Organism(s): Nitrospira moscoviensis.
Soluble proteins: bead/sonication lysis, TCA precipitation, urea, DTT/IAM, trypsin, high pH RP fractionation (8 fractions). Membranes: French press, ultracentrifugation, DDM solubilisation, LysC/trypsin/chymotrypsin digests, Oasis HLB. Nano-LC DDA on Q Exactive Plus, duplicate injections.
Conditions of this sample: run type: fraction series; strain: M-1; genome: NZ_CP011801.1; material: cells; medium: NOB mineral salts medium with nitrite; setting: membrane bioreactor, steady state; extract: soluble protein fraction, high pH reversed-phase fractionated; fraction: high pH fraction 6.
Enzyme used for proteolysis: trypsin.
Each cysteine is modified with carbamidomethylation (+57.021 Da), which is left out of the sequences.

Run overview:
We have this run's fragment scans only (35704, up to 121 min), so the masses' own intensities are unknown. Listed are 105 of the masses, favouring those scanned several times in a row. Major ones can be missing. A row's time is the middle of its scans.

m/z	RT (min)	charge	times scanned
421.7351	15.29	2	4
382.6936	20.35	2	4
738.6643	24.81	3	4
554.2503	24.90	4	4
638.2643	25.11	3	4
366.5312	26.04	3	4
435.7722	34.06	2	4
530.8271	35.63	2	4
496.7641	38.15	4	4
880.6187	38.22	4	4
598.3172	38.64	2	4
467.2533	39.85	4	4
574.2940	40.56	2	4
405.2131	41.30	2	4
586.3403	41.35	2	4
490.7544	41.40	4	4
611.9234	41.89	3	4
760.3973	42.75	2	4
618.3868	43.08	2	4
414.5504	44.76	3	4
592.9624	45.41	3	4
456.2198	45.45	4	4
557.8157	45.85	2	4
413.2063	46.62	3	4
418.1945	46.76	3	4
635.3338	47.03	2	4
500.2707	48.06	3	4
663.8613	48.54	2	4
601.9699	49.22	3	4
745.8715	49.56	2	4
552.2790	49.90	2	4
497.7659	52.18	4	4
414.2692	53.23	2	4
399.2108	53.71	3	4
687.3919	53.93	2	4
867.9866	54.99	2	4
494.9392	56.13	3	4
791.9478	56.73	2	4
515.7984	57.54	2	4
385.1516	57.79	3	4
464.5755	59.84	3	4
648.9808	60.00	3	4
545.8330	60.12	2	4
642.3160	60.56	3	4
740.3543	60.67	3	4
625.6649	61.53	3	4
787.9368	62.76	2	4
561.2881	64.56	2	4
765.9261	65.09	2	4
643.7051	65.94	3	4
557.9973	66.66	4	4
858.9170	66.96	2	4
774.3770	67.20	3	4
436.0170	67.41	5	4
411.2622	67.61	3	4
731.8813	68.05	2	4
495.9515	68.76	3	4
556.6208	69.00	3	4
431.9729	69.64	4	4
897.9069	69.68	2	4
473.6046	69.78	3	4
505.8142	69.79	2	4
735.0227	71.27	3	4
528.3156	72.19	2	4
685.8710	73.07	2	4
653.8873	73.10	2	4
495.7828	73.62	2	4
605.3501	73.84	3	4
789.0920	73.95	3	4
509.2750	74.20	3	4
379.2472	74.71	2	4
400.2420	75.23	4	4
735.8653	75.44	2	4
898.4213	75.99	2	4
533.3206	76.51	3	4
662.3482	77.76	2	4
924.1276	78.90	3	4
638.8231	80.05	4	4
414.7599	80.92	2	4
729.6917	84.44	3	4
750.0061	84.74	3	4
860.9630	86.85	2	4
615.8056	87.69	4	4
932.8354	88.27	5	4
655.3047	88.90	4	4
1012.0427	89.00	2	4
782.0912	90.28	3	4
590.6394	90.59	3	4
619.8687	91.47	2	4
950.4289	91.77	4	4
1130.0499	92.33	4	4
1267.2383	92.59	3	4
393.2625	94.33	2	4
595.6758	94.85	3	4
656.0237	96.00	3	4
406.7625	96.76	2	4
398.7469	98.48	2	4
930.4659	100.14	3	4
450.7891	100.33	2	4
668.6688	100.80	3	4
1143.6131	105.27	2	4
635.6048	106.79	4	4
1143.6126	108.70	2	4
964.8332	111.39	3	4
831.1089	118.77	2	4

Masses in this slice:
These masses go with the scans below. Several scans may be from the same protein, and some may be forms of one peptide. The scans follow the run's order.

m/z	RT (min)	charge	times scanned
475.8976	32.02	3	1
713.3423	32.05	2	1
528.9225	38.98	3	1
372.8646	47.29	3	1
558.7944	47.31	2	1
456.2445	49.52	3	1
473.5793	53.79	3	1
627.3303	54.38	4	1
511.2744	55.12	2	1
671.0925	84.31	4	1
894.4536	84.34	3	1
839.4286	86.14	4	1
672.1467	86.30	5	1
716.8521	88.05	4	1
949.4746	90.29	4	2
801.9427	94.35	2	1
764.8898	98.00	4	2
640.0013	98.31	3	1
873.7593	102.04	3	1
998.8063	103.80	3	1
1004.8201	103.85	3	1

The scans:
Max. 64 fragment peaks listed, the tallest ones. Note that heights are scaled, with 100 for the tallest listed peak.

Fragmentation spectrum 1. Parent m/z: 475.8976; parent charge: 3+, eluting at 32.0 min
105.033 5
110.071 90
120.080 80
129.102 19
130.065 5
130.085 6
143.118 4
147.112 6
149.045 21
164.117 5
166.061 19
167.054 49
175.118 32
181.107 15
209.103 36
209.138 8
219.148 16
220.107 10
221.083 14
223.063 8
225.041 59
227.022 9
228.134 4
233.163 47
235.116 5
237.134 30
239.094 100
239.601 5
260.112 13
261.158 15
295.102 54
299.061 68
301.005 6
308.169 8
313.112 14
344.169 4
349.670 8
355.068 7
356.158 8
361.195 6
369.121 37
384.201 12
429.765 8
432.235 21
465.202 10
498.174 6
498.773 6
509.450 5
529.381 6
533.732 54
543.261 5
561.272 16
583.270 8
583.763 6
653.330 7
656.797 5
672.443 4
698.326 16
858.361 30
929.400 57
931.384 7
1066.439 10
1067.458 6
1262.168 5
What each peak is: Imm-H 110.071; Imm-F 120.080; y1 175.118; a2 233.163; b2 261.158; internal VHA 308.169; y2-17 344.169; y5(2+) 349.670; y8(3+) 356.158; y2 361.195; internal FVH 384.201; y3 432.235; y7(2+) 465.202; internal ACHE 498.174; y8(2+) 533.732; y4-18 543.261; y4 561.272; y9(2+) 583.270; y10(2+) 656.797; y5 698.326; y6 858.361; y7 929.400
Rank 1: IFVHACHEAWR
ID confidence: secure
Protein: Putative CRISPR-associated protein Cas8a1/Csx13 (NITMOv2_1505, A0A0K2GAE4)

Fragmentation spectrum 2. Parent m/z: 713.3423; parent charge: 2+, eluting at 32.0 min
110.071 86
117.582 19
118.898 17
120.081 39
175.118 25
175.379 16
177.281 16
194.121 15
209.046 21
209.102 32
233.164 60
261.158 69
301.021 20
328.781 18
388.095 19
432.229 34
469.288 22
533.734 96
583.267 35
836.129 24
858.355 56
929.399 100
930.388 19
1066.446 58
Same neutral mass as scan 1, at another charge and at about the same time. Shared peaks include that scan's b2, y1, y3, y6, y7, y8(2+) and y9(2+).
What each peak is: Imm-H 110.071; Imm-F 120.081; y1 175.118; internal HA 209.102; a2 233.164; b2 261.158; y3 432.229; y8(2+) 533.734; y9(2+) 583.267; y6 858.355; y7 929.399; y8 1066.446
Rank 1: IFVHACHEAWR
ID confidence: secure
Protein: Putative CRISPR-associated protein Cas8a1/Csx13 (NITMOv2_1505, A0A0K2GAE4)

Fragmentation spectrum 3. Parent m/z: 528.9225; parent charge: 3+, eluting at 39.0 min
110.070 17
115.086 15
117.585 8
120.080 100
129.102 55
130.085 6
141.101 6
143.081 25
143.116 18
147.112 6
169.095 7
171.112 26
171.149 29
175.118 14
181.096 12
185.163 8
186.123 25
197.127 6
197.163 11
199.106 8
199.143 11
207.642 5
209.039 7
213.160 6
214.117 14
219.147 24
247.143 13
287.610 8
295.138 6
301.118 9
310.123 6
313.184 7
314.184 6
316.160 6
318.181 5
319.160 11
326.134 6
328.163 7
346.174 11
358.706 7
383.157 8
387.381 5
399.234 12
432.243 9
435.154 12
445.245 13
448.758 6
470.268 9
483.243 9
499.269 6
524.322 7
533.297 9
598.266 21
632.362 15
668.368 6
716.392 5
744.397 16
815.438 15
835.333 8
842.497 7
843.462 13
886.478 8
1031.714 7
What each peak is: Imm-H 110.070; Imm-F 120.080; y1-18 129.102; y1-17 130.085; y1 147.112; b5-18(2+) 301.118; b5(2+) 310.123; y3 319.160; y4 432.243; b3 435.154; y6 632.362; b7-18 835.333
Rank 1: HHCPSFSVVTLGDK with an M+1 precursor
ID confidence: probable
Protein: Transcriptional regulator, Crp/Fnr family (NITMOv2_1669, A0A0K2GAU4)

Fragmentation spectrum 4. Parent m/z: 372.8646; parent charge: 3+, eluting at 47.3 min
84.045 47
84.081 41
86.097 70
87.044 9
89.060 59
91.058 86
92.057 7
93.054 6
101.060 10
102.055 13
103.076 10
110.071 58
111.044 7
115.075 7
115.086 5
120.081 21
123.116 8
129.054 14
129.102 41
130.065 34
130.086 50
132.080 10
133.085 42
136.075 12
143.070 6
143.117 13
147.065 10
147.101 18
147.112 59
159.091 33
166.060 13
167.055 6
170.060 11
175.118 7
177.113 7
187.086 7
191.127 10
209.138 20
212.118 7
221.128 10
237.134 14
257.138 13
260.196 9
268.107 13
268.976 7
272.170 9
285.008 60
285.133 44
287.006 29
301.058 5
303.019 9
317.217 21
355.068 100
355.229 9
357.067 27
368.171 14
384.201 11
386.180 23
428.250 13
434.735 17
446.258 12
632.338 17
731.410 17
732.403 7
What each peak is: Imm-E-18 84.045; Imm-K-17 84.081; Imm-L/I 86.097; Imm-E 102.055; Imm-H 110.071; Imm-F 120.081; y1-18 129.102; y1-17 130.086; y1 147.112; Imm-W 159.091; a2 221.128; y2 260.196; y3 317.217; b3-18 368.171; internal FHV 384.201; b3 386.180; y4-18 428.250; y7(2+) 434.735; y4 446.258; y5 632.338; y6 731.410
Rank 1: TFHVWEGIK
ID confidence: secure
Protein: Uncharacterized protein (NITMOv2_3355, A0A0K2GGJ7)

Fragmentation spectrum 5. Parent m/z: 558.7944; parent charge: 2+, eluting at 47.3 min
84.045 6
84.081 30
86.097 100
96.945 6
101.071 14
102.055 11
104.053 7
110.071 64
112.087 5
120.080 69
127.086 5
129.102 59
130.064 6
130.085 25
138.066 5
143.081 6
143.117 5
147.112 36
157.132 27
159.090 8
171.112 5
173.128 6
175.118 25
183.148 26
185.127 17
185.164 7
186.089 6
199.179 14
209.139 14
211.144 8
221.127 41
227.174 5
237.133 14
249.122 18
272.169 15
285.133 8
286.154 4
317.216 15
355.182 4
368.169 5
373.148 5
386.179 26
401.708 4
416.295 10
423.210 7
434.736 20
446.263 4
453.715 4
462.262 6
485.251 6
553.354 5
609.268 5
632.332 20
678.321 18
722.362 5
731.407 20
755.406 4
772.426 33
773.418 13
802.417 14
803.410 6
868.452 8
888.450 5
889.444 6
Same neutral mass as scan 4, at another charge and at about the same time. Recurring here: scan 4's b3, y1, y3, y4, y5, y6 and y7(2+).
What each peak is: Imm-E-18 84.045; Imm-K-17 84.081; Imm-L/I 86.097; Imm-E 102.055; Imm-H 110.071; Imm-F 120.080; y1-18 129.102; y1-17 130.085; internal GI-28 143.117; y1 147.112; Imm-W 159.090; internal GI 171.112; internal HV-28 209.139; a2 221.127; internal HV 237.133; b2 249.122; internal FH 285.133; internal VW 286.154; y3 317.216; b3-18 368.169; internal WEG 373.148; b3 386.179; internal HVW 423.210; y7(2+) 434.736; y4 446.263; b4 485.251; y5 632.332; y6 731.407; y7 868.452
Rank 1: TFHVWEGIK
ID confidence: secure
Protein: Uncharacterized protein (NITMOv2_3355, A0A0K2GGJ7)

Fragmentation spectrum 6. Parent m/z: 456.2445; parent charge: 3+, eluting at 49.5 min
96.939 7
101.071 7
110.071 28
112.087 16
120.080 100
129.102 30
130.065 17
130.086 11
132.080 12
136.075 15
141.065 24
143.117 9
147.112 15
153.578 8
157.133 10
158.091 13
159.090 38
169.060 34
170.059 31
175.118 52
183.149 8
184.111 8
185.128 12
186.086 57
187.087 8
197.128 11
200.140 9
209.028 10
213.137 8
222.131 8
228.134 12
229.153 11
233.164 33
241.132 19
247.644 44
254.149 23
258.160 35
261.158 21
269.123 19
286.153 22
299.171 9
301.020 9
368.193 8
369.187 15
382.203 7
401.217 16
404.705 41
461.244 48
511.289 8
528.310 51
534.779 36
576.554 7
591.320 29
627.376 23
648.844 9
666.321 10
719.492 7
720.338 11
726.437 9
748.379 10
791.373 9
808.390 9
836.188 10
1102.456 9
What each peak is: Imm-R-17 112.087; Imm-F 120.080; Imm-Y 136.075; internal LA-28 157.133; a2 158.091; b2-17 169.060; y1 175.118; internal LA 185.128; b2 186.086; b2+i 187.087; internal NL-28 200.140; internal NL 228.134; internal LF-28 233.164; y3(2+) 247.644; internal LF 261.158; b3 299.171; y6(2+) 369.187; y7(2+) 404.705; y8(2+) 461.244; y9(2+) 534.779; y10(2+) 591.320; y5 666.321; y6-17 720.338; y7-17 791.373; y7 808.390
Rank 1: ANLFLAAGDYRR
ID confidence: secure
Protein: Tetratricopeptide repeat protein (NITMOv2_0142, A0A0K2G7J6)

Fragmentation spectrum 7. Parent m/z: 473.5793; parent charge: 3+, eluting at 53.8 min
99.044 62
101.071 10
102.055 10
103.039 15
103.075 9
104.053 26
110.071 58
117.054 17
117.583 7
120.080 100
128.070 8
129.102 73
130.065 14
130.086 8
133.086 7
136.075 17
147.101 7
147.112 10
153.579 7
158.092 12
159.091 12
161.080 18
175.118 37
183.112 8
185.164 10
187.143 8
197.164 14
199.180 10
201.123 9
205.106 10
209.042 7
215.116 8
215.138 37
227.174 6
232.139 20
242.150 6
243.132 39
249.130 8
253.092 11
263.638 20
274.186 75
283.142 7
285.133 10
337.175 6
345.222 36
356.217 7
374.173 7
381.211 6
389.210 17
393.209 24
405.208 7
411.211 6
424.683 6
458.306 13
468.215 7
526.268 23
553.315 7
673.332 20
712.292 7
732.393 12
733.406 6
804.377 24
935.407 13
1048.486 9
What each peak is: Imm-E 102.055; Imm-M 104.053; Imm-H 110.071; Imm-F 120.080; y1-17 158.092; y1 175.118; y4(2+) 263.638; y2 274.186; y5(2+) 337.175; internal LEL 356.217; internal ELM 374.173; y3 389.210; y7(2+) 468.215; y4 526.268; y5 673.332; y6 804.377; y7 935.407; y8 1048.486
Rank 1: KLELMMFHDVR
ID confidence: secure
Protein: Transcriptional regulator, Crp/Fnr family (NITMOv2_1669, A0A0K2GAU4)

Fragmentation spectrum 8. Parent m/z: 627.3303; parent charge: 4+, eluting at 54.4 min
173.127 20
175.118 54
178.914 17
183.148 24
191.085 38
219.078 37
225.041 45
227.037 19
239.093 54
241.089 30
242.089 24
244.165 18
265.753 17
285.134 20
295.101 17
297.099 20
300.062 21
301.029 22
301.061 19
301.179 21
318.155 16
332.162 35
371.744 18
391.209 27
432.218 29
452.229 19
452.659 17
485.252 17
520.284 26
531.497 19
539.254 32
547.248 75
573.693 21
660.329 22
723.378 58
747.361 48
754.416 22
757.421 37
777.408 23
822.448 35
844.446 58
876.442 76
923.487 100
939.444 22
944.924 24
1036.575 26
What each peak is: y1 175.118; y3 432.218; y4 547.248; y5 660.329; y6 747.361; b6 754.416; y15-64(2+) 844.446; y15(2+) 876.442; b16(2+) 923.487
Rank 1: LKLDFHPHRPLLSGM(ox)SLDEQR with an M+1 precursor
ID confidence: probable
Protein: Uncharacterized protein (NITMOv2_3355, A0A0K2GGJ7)

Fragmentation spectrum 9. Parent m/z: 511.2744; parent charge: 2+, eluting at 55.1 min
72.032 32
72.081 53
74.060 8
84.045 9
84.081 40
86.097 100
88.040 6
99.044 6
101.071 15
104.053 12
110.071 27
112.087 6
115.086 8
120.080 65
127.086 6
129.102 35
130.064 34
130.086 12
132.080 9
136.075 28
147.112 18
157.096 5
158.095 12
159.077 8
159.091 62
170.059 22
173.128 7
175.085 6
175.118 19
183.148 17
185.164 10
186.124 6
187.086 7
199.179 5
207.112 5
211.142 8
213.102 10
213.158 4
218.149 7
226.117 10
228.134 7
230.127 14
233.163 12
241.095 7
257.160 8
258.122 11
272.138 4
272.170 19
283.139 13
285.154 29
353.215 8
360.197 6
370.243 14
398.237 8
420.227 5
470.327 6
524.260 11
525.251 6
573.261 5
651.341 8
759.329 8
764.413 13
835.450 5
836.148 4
What each peak is: Imm-V 72.081; Imm-K-17 84.081; Imm-L/I 86.097; y1-18 129.102; y1-17 130.086; Imm-Y 136.075; y1 147.112; Imm-W 159.091; y2 218.149; a2 230.127; b2 258.122; internal LGN 285.154; b5-18 524.260; b5-17 525.251; y6 651.341
Rank 1: WALGNYVAK
ID confidence: secure
Protein: Uncharacterized protein (NITMOv2_1129, A0A0K2G9E6)

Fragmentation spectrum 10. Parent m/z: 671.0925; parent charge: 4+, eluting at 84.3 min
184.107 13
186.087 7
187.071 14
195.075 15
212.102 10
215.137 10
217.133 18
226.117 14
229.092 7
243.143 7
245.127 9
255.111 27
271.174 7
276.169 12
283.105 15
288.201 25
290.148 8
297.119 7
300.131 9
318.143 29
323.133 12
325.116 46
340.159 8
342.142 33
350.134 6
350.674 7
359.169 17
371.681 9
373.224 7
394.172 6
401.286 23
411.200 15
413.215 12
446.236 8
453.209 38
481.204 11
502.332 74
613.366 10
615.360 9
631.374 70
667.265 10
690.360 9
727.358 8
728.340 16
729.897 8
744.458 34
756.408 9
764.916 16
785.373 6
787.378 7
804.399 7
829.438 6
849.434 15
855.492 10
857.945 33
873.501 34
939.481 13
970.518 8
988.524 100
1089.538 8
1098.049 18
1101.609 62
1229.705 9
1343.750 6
What each peak is: a2 184.107; internal AN 186.087; internal GE 187.071; b2-17 195.075; b2 212.102; internal TL 215.137; internal PF-28 217.133; internal NN 229.092; internal NK 243.143; internal PF 245.127; y2-17 271.174; internal FK 276.169; y2 288.201; internal ANN 300.131; internal PGY 318.143; b3-17 342.142; internal YGE 350.134; b3 359.169; internal PFK 373.224; y3 401.286; internal KPGY 446.236; internal PGYY 481.204; y4 502.332; y5-18 613.366; y10(2+) 615.360; y5 631.374; internal PGYYGE 667.265; internal PFKPGY 690.360; y6 744.458; y13-17(2+) 756.408; y13(2+) 764.916; b7-17 787.378; b7 804.399; y14(2+) 829.438; y15-17(2+) 849.434; y7-18 855.492; y15(2+) 857.945; y7 873.501; y16(2+) 939.481; y8-18 970.518; y8 988.524; y19-17(2+) 1089.538; y19(2+) 1098.049; y9 1101.609; y10 1229.705; y11 1343.750
Rank 1: NPFKPGYYGEANNKIDELETLIR
ID confidence: secure
Protein: Putative Tn7-like transposition protein C (NITMOv2_0118, A0A0K2G6J0)

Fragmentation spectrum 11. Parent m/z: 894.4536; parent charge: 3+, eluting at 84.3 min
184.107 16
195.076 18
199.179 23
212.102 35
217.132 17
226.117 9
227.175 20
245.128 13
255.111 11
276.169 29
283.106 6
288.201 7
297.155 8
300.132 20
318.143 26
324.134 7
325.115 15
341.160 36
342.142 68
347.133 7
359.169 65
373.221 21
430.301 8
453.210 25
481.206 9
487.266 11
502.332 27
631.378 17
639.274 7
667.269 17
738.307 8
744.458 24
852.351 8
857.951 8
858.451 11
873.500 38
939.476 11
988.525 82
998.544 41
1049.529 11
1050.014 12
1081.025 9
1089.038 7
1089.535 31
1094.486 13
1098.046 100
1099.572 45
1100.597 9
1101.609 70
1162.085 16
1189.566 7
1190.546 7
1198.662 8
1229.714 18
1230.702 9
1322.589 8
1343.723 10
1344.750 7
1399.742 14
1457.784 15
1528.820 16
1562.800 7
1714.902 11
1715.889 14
The same neutral mass as scan 10, at another charge and at about the same time. Recurring here: that scan's y7, y8, y9, y10, y11, y15(2+), y16(2+) and y19(2+).
What each peak is: a2 184.107; b2-17 195.076; internal LI-28 199.179; b2 212.102; internal PF-28 217.132; internal LI 227.175; internal PF 245.128; internal FK 276.169; y2 288.201; internal PGY 318.143; b3-18 341.160; b3-17 342.142; b3 359.169; internal PFK 373.221; internal PGYY 481.206; b4 487.266; y4 502.332; y5 631.378; internal PGYYGE 667.269; y6 744.458; y15(2+) 857.951; y15(2+)+i 858.451; y7 873.500; y16(2+) 939.476; y8 988.525; y18(2+) 1049.529; y19-18(2+) 1089.038; y19-17(2+) 1089.535; y19(2+) 1098.046; y9 1101.609; y20(2+) 1162.085; y10 1229.714; y11 1343.723; y12 1457.784; y13 1528.820; y15 1714.902
Rank 1: NPFKPGYYGEANNKIDELETLIR
ID confidence: secure
Protein: Putative Tn7-like transposition protein C (NITMOv2_0118, A0A0K2G6J0)

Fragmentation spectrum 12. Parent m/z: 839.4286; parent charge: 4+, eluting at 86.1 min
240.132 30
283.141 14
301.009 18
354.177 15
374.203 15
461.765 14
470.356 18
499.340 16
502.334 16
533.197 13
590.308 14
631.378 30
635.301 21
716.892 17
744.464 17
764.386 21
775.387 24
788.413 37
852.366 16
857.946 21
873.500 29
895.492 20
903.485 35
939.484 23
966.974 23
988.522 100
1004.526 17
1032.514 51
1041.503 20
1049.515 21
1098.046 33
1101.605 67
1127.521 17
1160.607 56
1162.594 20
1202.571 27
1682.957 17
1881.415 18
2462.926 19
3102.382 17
Relative to scan 10, the neutral mass is about 673.34 Da heavier. Shared peaks include scan 10's y5, y6, y7, y8, y9, y15(2+), y16(2+) and y19(2+). Shifted by that mass: scan 10's b3 to 1032.514 (b9 here).
What each peak is: b3-18 240.132; internal LPY 374.203; y4 502.334; y5 631.378; y6 744.464; internal PYRNPF 775.387; b7 788.413; y15(2+) 857.946; y7 873.500; y16(2+) 939.484; y8 988.522; a9 1004.526; b9 1032.514; y18(2+) 1049.515; y19(2+) 1098.046; y9 1101.605; b10 1160.607
Rank 1: GSLPYRNPFKPGYYGEANNKIDELETLIR
ID confidence: probable
Protein: Putative Tn7-like transposition protein C (NITMOv2_0118, A0A0K2G6J0)

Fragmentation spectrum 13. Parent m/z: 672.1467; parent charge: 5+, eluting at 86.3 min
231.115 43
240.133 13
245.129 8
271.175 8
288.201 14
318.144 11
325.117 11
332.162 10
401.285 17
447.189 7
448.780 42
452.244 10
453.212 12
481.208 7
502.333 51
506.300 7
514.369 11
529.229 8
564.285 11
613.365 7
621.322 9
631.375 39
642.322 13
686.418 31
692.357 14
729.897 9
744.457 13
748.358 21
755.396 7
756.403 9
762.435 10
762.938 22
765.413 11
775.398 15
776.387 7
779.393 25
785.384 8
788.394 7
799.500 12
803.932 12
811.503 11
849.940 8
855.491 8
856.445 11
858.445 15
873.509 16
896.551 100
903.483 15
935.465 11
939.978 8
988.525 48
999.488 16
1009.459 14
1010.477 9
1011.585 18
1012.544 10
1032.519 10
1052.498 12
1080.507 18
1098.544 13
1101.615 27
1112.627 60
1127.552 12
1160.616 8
What each peak is: b3-18 240.133; y2-17 271.175; y2 288.201; internal PGY 318.144; y3 401.285; internal PGYY 481.208; y4 502.333; y5-18 613.365; y5 631.375; y12(2+) 729.897; y6 744.457; y13-18(2+) 756.403; y13(2+) 765.413; y20(3+) 775.398; b7 788.394; y15-17(2+) 849.940; y7-18 855.491; y15(2+) 858.445; y7 873.509; y16(2+) 939.978; y8 988.525; b9 1032.519; y19(2+) 1098.544; y9 1101.615; b10 1160.616
Rank 1: GSLPYRNPFKPGYYGEANN(deam)KIDELETLIR with an M+1 precursor
ID confidence: uncertain
Could also be: GSLPYRNPFKPGYYGEAN(deam)NKIDELETLIR with an M+1 precursor [uncertain]
Protein: Putative Tn7-like transposition protein C (NITMOv2_0118, A0A0K2G6J0)

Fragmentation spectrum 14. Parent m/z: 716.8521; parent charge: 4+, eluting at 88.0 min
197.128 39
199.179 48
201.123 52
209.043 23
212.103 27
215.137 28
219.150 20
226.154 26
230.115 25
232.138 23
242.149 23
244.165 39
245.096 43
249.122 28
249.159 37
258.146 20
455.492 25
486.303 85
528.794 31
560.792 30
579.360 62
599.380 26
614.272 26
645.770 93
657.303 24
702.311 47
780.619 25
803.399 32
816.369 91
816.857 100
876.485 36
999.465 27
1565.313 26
What each peak is: y4 486.303; y9-64(2+) 528.794; y9(2+) 560.792; y5 599.380; b10(2+) 645.770; b11(2+) 702.311; b13(2+) 816.369; y7 876.485
Rank 1: GRWEM(ox)AHYQDLLDIPM(ox)YNIPTIR
ID confidence: probable
Protein: Putative Tn7-like transposition protein C (NITMOv2_0118, A0A0K2G6J0)

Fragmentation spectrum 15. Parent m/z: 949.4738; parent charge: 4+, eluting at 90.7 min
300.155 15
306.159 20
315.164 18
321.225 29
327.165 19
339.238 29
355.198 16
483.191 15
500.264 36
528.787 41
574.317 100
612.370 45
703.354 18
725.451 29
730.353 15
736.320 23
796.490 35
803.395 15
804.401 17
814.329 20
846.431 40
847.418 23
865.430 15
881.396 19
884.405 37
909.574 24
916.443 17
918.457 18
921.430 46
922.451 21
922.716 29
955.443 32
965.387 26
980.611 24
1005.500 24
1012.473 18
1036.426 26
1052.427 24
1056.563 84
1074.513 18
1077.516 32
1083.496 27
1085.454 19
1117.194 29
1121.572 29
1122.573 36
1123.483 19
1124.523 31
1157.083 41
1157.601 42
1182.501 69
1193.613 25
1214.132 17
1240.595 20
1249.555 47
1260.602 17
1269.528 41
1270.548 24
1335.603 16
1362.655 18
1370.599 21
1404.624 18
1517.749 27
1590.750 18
What each peak is: b3 315.164; b6 612.370; b7 725.451; b8 796.490; y8 814.329; b9 909.574; b10 980.611; y11 1085.454; y12 1182.501; y13 1269.528
Rank 1: AKDLALLALASYQPATREEAEALVSPGVDHTEGGDAQ with an M+1 precursor
ID confidence: favoured
Could also be: AKDLALLALASYQ(deam)PATREEAEALVSPGVDHTEGGDAQ [outside chance]
The extra dalton could be deamidation or an isotope peak.
Protein: Putative CRISPR-associated protein Cas8a1/Csx13 (NITMOv2_1505, A0A0K2GAE4)

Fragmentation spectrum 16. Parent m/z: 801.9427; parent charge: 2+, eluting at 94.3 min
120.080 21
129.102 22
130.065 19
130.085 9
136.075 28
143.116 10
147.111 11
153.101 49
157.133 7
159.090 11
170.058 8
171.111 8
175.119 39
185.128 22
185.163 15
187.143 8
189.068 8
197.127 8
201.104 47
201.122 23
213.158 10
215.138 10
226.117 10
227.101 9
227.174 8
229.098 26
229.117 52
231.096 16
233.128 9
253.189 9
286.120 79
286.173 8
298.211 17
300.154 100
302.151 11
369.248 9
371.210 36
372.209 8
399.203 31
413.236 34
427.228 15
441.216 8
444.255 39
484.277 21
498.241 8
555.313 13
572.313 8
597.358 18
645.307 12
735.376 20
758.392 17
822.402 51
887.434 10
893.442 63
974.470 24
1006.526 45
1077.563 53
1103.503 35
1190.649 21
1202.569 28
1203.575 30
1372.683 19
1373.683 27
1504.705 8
What each peak is: Imm-Y 136.075; internal LA-28 157.133; y1 175.119; internal LA 185.128; a2 201.122; internal QP 226.117; internal LL 227.174; b2 229.117; internal LAL 298.211; b3 300.154; internal ALLA 369.248; b4 413.236; y4-17 427.228; y4 444.255; y5 572.313; b6 597.358; y6 735.376; y7 822.402; y8 893.442; y9 1006.526; y10 1077.563; y11 1190.649
Rank 1: DLALLALASYQPATR
ID confidence: secure
Protein: Putative CRISPR-associated protein Cas8a1/Csx13 (NITMOv2_1505, A0A0K2GAE4)

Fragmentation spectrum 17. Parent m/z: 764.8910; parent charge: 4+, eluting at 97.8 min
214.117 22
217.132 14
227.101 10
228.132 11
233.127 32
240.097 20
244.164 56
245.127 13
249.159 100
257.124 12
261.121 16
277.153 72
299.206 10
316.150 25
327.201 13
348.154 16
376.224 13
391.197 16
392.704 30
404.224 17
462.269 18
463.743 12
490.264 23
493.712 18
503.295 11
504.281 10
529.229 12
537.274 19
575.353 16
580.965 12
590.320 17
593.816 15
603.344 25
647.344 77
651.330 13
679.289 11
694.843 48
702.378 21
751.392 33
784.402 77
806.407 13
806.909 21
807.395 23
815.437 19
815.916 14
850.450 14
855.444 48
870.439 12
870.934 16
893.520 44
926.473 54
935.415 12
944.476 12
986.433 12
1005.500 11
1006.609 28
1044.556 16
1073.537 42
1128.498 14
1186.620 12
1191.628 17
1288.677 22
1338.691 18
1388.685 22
What each peak is: no assignments
Rank 1: unassigned

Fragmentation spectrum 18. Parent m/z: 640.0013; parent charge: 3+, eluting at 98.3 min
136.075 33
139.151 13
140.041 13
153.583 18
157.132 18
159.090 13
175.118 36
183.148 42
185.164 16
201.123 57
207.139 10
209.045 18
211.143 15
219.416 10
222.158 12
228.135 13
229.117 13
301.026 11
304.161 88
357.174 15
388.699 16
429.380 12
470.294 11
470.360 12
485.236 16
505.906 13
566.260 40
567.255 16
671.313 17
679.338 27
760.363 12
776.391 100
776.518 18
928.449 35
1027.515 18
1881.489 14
What each peak is: Imm-W 159.090; y1 175.118; internal LP-28 183.148; a2 201.123; internal LP 211.143; b2 229.117; y2 304.161; b3 357.174; y6(2+) 388.699; internal KEVL 470.294; b5 485.236; y4 566.260; b6 671.313; y5 679.338; y6 776.391; b8 928.449; b9 1027.515
Rank 1: DLQAGWKEVLPLFDER with an M+2 precursor
ID confidence: secure
Protein: Putative CRISPR-associated protein Cas8a1/Csx13 (NITMOv2_1505, A0A0K2GAE4)

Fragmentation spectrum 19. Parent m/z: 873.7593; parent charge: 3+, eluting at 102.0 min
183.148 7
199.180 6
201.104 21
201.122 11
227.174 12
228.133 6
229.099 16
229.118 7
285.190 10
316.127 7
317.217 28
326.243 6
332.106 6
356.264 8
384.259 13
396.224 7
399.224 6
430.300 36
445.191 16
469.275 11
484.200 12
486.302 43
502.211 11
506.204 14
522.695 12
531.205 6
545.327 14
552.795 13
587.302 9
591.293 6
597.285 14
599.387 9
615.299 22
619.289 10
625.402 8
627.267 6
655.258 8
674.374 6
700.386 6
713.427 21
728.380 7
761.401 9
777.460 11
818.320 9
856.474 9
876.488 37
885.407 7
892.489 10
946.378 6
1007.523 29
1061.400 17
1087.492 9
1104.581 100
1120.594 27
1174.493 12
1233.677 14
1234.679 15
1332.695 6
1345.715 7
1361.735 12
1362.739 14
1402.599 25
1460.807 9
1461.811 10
Relative to scan 14, the neutral mass is about 245.12 Da lighter. Recurring here: scan 14's y4, y5 and y7.
What each peak is: internal LL-28 199.180; internal PM-28 201.104; internal DL-28 201.122; internal LL 227.174; internal NI 228.133; internal PM 229.099; internal DL 229.118; b2 316.127; y4-17 469.275; y4 486.302; internal PMYN 506.204; b8-17(2+) 522.695; b8(2+) 531.205; y9(2+) 552.795; y5 599.387; internal PMYNI 619.289; a5 627.267; b5 655.258; y6 713.427; b6 818.320; y7 876.488; b7 946.378; y8 1007.523; b8 1061.400; y9 1104.581; b9 1174.493; y11 1332.695; b11 1402.599
Rank 1: WEMAHYQDLLDIPMYNIPTIR
ID confidence: secure
Protein: Putative Tn7-like transposition protein C (NITMOv2_0118, A0A0K2G6J0)
Further peaks fit a co-eluting peptide: KGVVQILDDLAALAYR, charge 2, m/z 873.00; its peaks: b3 285.190; b4 384.259; b6 625.402; y7 777.460; y8 892.489; y10 1120.594; y11 1233.677; y12 1361.735; y13 1460.807

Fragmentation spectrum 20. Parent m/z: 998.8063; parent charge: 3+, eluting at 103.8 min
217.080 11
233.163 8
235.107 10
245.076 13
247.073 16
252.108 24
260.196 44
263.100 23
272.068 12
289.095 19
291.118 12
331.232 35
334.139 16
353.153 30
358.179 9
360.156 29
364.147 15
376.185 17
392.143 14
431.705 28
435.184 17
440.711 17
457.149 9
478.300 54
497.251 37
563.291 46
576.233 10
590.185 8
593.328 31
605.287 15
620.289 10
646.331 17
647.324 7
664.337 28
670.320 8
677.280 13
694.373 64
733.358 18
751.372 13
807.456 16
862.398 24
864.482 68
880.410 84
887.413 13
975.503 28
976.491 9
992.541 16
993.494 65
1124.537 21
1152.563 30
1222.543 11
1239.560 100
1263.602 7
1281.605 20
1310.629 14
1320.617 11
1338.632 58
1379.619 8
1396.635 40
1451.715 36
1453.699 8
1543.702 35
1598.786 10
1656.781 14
What each peak is: internal SE 217.080; internal FD-28 235.107; internal DE 245.076; internal MD 247.073; b2 252.108; y2 260.196; internal FD 263.100; internal CQ 289.095; y3 331.232; internal DFA 334.139; b3 353.153; internal LMD 360.156; internal TDF 364.147; b7(2+) 376.185; internal FDE 392.143; b8-18(2+) 431.705; internal TDFA 435.184; b8(2+) 440.711; y4 478.300; b9(2+) 497.251; b5 563.291; y5 593.328; b11(2+) 620.289; b6-18 646.331; b6 664.337; y6 694.373; b7-18 733.358; b7 751.372; y7 807.456; b8-18 862.398; y8 864.482; b8 880.410; y9 992.541; b9 993.494; b10 1124.537; y10 1152.563; b11-17 1222.543; b11 1239.560; y11-18 1263.602; y11 1281.605; a12 1310.629; b12-18 1320.617; b12 1338.632; y12-17 1379.619; y12 1396.635; b13 1451.715; y13 1543.702; b14 1598.786; y14 1656.781
Rank 1: HNTPITSELMDVLFDECQGITDFAIK
ID confidence: secure
Protein: Putative Tn7-like transposition protein C (NITMOv2_0118, A0A0K2G6J0)

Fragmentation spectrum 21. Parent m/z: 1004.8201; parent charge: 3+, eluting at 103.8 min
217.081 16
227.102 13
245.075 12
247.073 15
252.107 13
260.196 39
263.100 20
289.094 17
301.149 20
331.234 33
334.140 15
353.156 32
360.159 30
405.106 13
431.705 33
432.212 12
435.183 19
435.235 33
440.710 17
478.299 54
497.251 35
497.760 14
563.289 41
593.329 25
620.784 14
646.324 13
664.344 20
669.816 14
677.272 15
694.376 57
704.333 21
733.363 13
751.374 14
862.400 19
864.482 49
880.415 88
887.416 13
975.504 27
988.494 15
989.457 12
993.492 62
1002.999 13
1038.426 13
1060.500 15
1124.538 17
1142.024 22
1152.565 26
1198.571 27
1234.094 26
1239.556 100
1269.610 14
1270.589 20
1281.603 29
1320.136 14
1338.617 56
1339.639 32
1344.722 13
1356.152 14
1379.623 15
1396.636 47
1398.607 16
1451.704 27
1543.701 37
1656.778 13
What each peak is: internal SE 217.081; internal DE 245.075; b2 252.107; y2 260.196; internal FD 263.100; internal CQ 289.094; y3 331.234; internal DFA 334.140; b3 353.156; internal DEC 405.106; b8-18(2+) 431.705; internal TDFA 435.183; b8(2+) 440.710; y4 478.299; b9(2+) 497.251; b5 563.289; y5 593.329; b6-18 646.324; b6 664.344; y6 694.376; b7-18 733.363; b7 751.374; b8-18 862.400; y8 864.482; b8 880.415; b9-18 975.504; b9 993.492; y10 1152.565; y11 1281.603; y12-17 1379.623; y12 1396.636; y13 1543.701; y14 1656.778
Rank 1: HNTPITSELM(ox)DVLFDECQGITDFAIK with an M+2 precursor
ID confidence: probable
Protein: Putative Tn7-like transposition protein C (NITMOv2_0118, A0A0K2G6J0)

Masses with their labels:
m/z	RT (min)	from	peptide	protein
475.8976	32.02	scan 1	IFVHACHEAWR	Putative CRISPR-associated protein Cas8a1/Csx13 (A0A0K2GAE4)
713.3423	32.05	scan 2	IFVHACHEAWR	Putative CRISPR-associated protein Cas8a1/Csx13 (A0A0K2GAE4)
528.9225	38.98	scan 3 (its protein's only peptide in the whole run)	HHCPSFSVVTLGDK with an M+1 precursor	Transcriptional regulator, Crp/Fnr family (A0A0K2GAU4) (rests on one peptide)
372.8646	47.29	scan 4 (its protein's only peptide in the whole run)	TFHVWEGIK	Uncharacterized protein (A0A0K2GGJ7) (rests on one peptide)
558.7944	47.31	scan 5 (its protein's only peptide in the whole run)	TFHVWEGIK	Uncharacterized protein (A0A0K2GGJ7) (rests on one peptide)
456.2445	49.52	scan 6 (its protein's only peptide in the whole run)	ANLFLAAGDYRR	Tetratricopeptide repeat protein (A0A0K2G7J6) (rests on one peptide)
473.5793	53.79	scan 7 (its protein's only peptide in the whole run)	KLELMMFHDVR	Transcriptional regulator, Crp/Fnr family (A0A0K2GAU4) (rests on one peptide)
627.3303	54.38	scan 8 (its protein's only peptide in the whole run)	LKLDFHPHRPLLSGM(ox)SLDEQR with an M+1 precursor	Uncharacterized protein (A0A0K2GGJ7) (rests on one peptide)
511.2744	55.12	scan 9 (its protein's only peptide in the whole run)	WALGNYVAK	Uncharacterized protein (A0A0K2G9E6) (rests on one peptide)
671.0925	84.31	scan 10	NPFKPGYYGEANNKIDELETLIR	Putative Tn7-like transposition protein C (A0A0K2G6J0)
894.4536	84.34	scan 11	NPFKPGYYGEANNKIDELETLIR	Putative Tn7-like transposition protein C (A0A0K2G6J0)
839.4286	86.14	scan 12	GSLPYRNPFKPGYYGEANNKIDELETLIR	Putative Tn7-like transposition protein C (A0A0K2G6J0)
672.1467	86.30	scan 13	GSLPYRNPFKPGYYGEANN(deam)KIDELETLIR with an M+1 precursor (uncertain)	Putative Tn7-like transposition protein C (A0A0K2G6J0)
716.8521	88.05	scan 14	GRWEM(ox)AHYQDLLDIPM(ox)YNIPTIR	Putative Tn7-like transposition protein C (A0A0K2G6J0)
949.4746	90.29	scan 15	AKDLALLALASYQPATREEAEALVSPGVDHTEGGDAQ with an M+1 precursor (uncertain)	Putative CRISPR-associated protein Cas8a1/Csx13 (A0A0K2GAE4)
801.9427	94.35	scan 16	DLALLALASYQPATR	Putative CRISPR-associated protein Cas8a1/Csx13 (A0A0K2GAE4)
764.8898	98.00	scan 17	unknown	-
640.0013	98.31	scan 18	DLQAGWKEVLPLFDER with an M+2 precursor	Putative CRISPR-associated protein Cas8a1/Csx13 (A0A0K2GAE4)
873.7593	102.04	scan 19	WEMAHYQDLLDIPMYNIPTIR	Putative Tn7-like transposition protein C (A0A0K2G6J0)
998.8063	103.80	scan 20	HNTPITSELMDVLFDECQGITDFAIK	Putative Tn7-like transposition protein C (A0A0K2G6J0)
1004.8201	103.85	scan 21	HNTPITSELM(ox)DVLFDECQGITDFAIK with an M+2 precursor	Putative Tn7-like transposition protein C (A0A0K2G6J0)

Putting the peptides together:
- Scans 1, 2, 15, 16 and 18: 4 peptides of Putative CRISPR-associated protein Cas8a1/Csx13 (NITMOv2_1505, A0A0K2GAE4). These scans cover residues 379-389, 447-462 and 467-503 of its 503 residues.
- Scans 3 and 7: 2 peptides of Transcriptional regulator, Crp/Fnr family (NITMOv2_1669, A0A0K2GAU4). These scans cover residues 20-33 and 137-147 of its 220 residues.
- Scans 4, 5 and 8: 2 peptides of Uncharacterized protein (NITMOv2_3355, A0A0K2GGJ7). These scans cover residues 35-55 and 162-170 of its 230 residues.
- Scans 10, 11, 12, 13, 14, 19, 20 and 21: 5 peptides of Putative Tn7-like transposition protein C (NITMOv2_0118, A0A0K2G6J0). These scans cover residues 14-36, 100-128 and 334-359 of its 530 residues.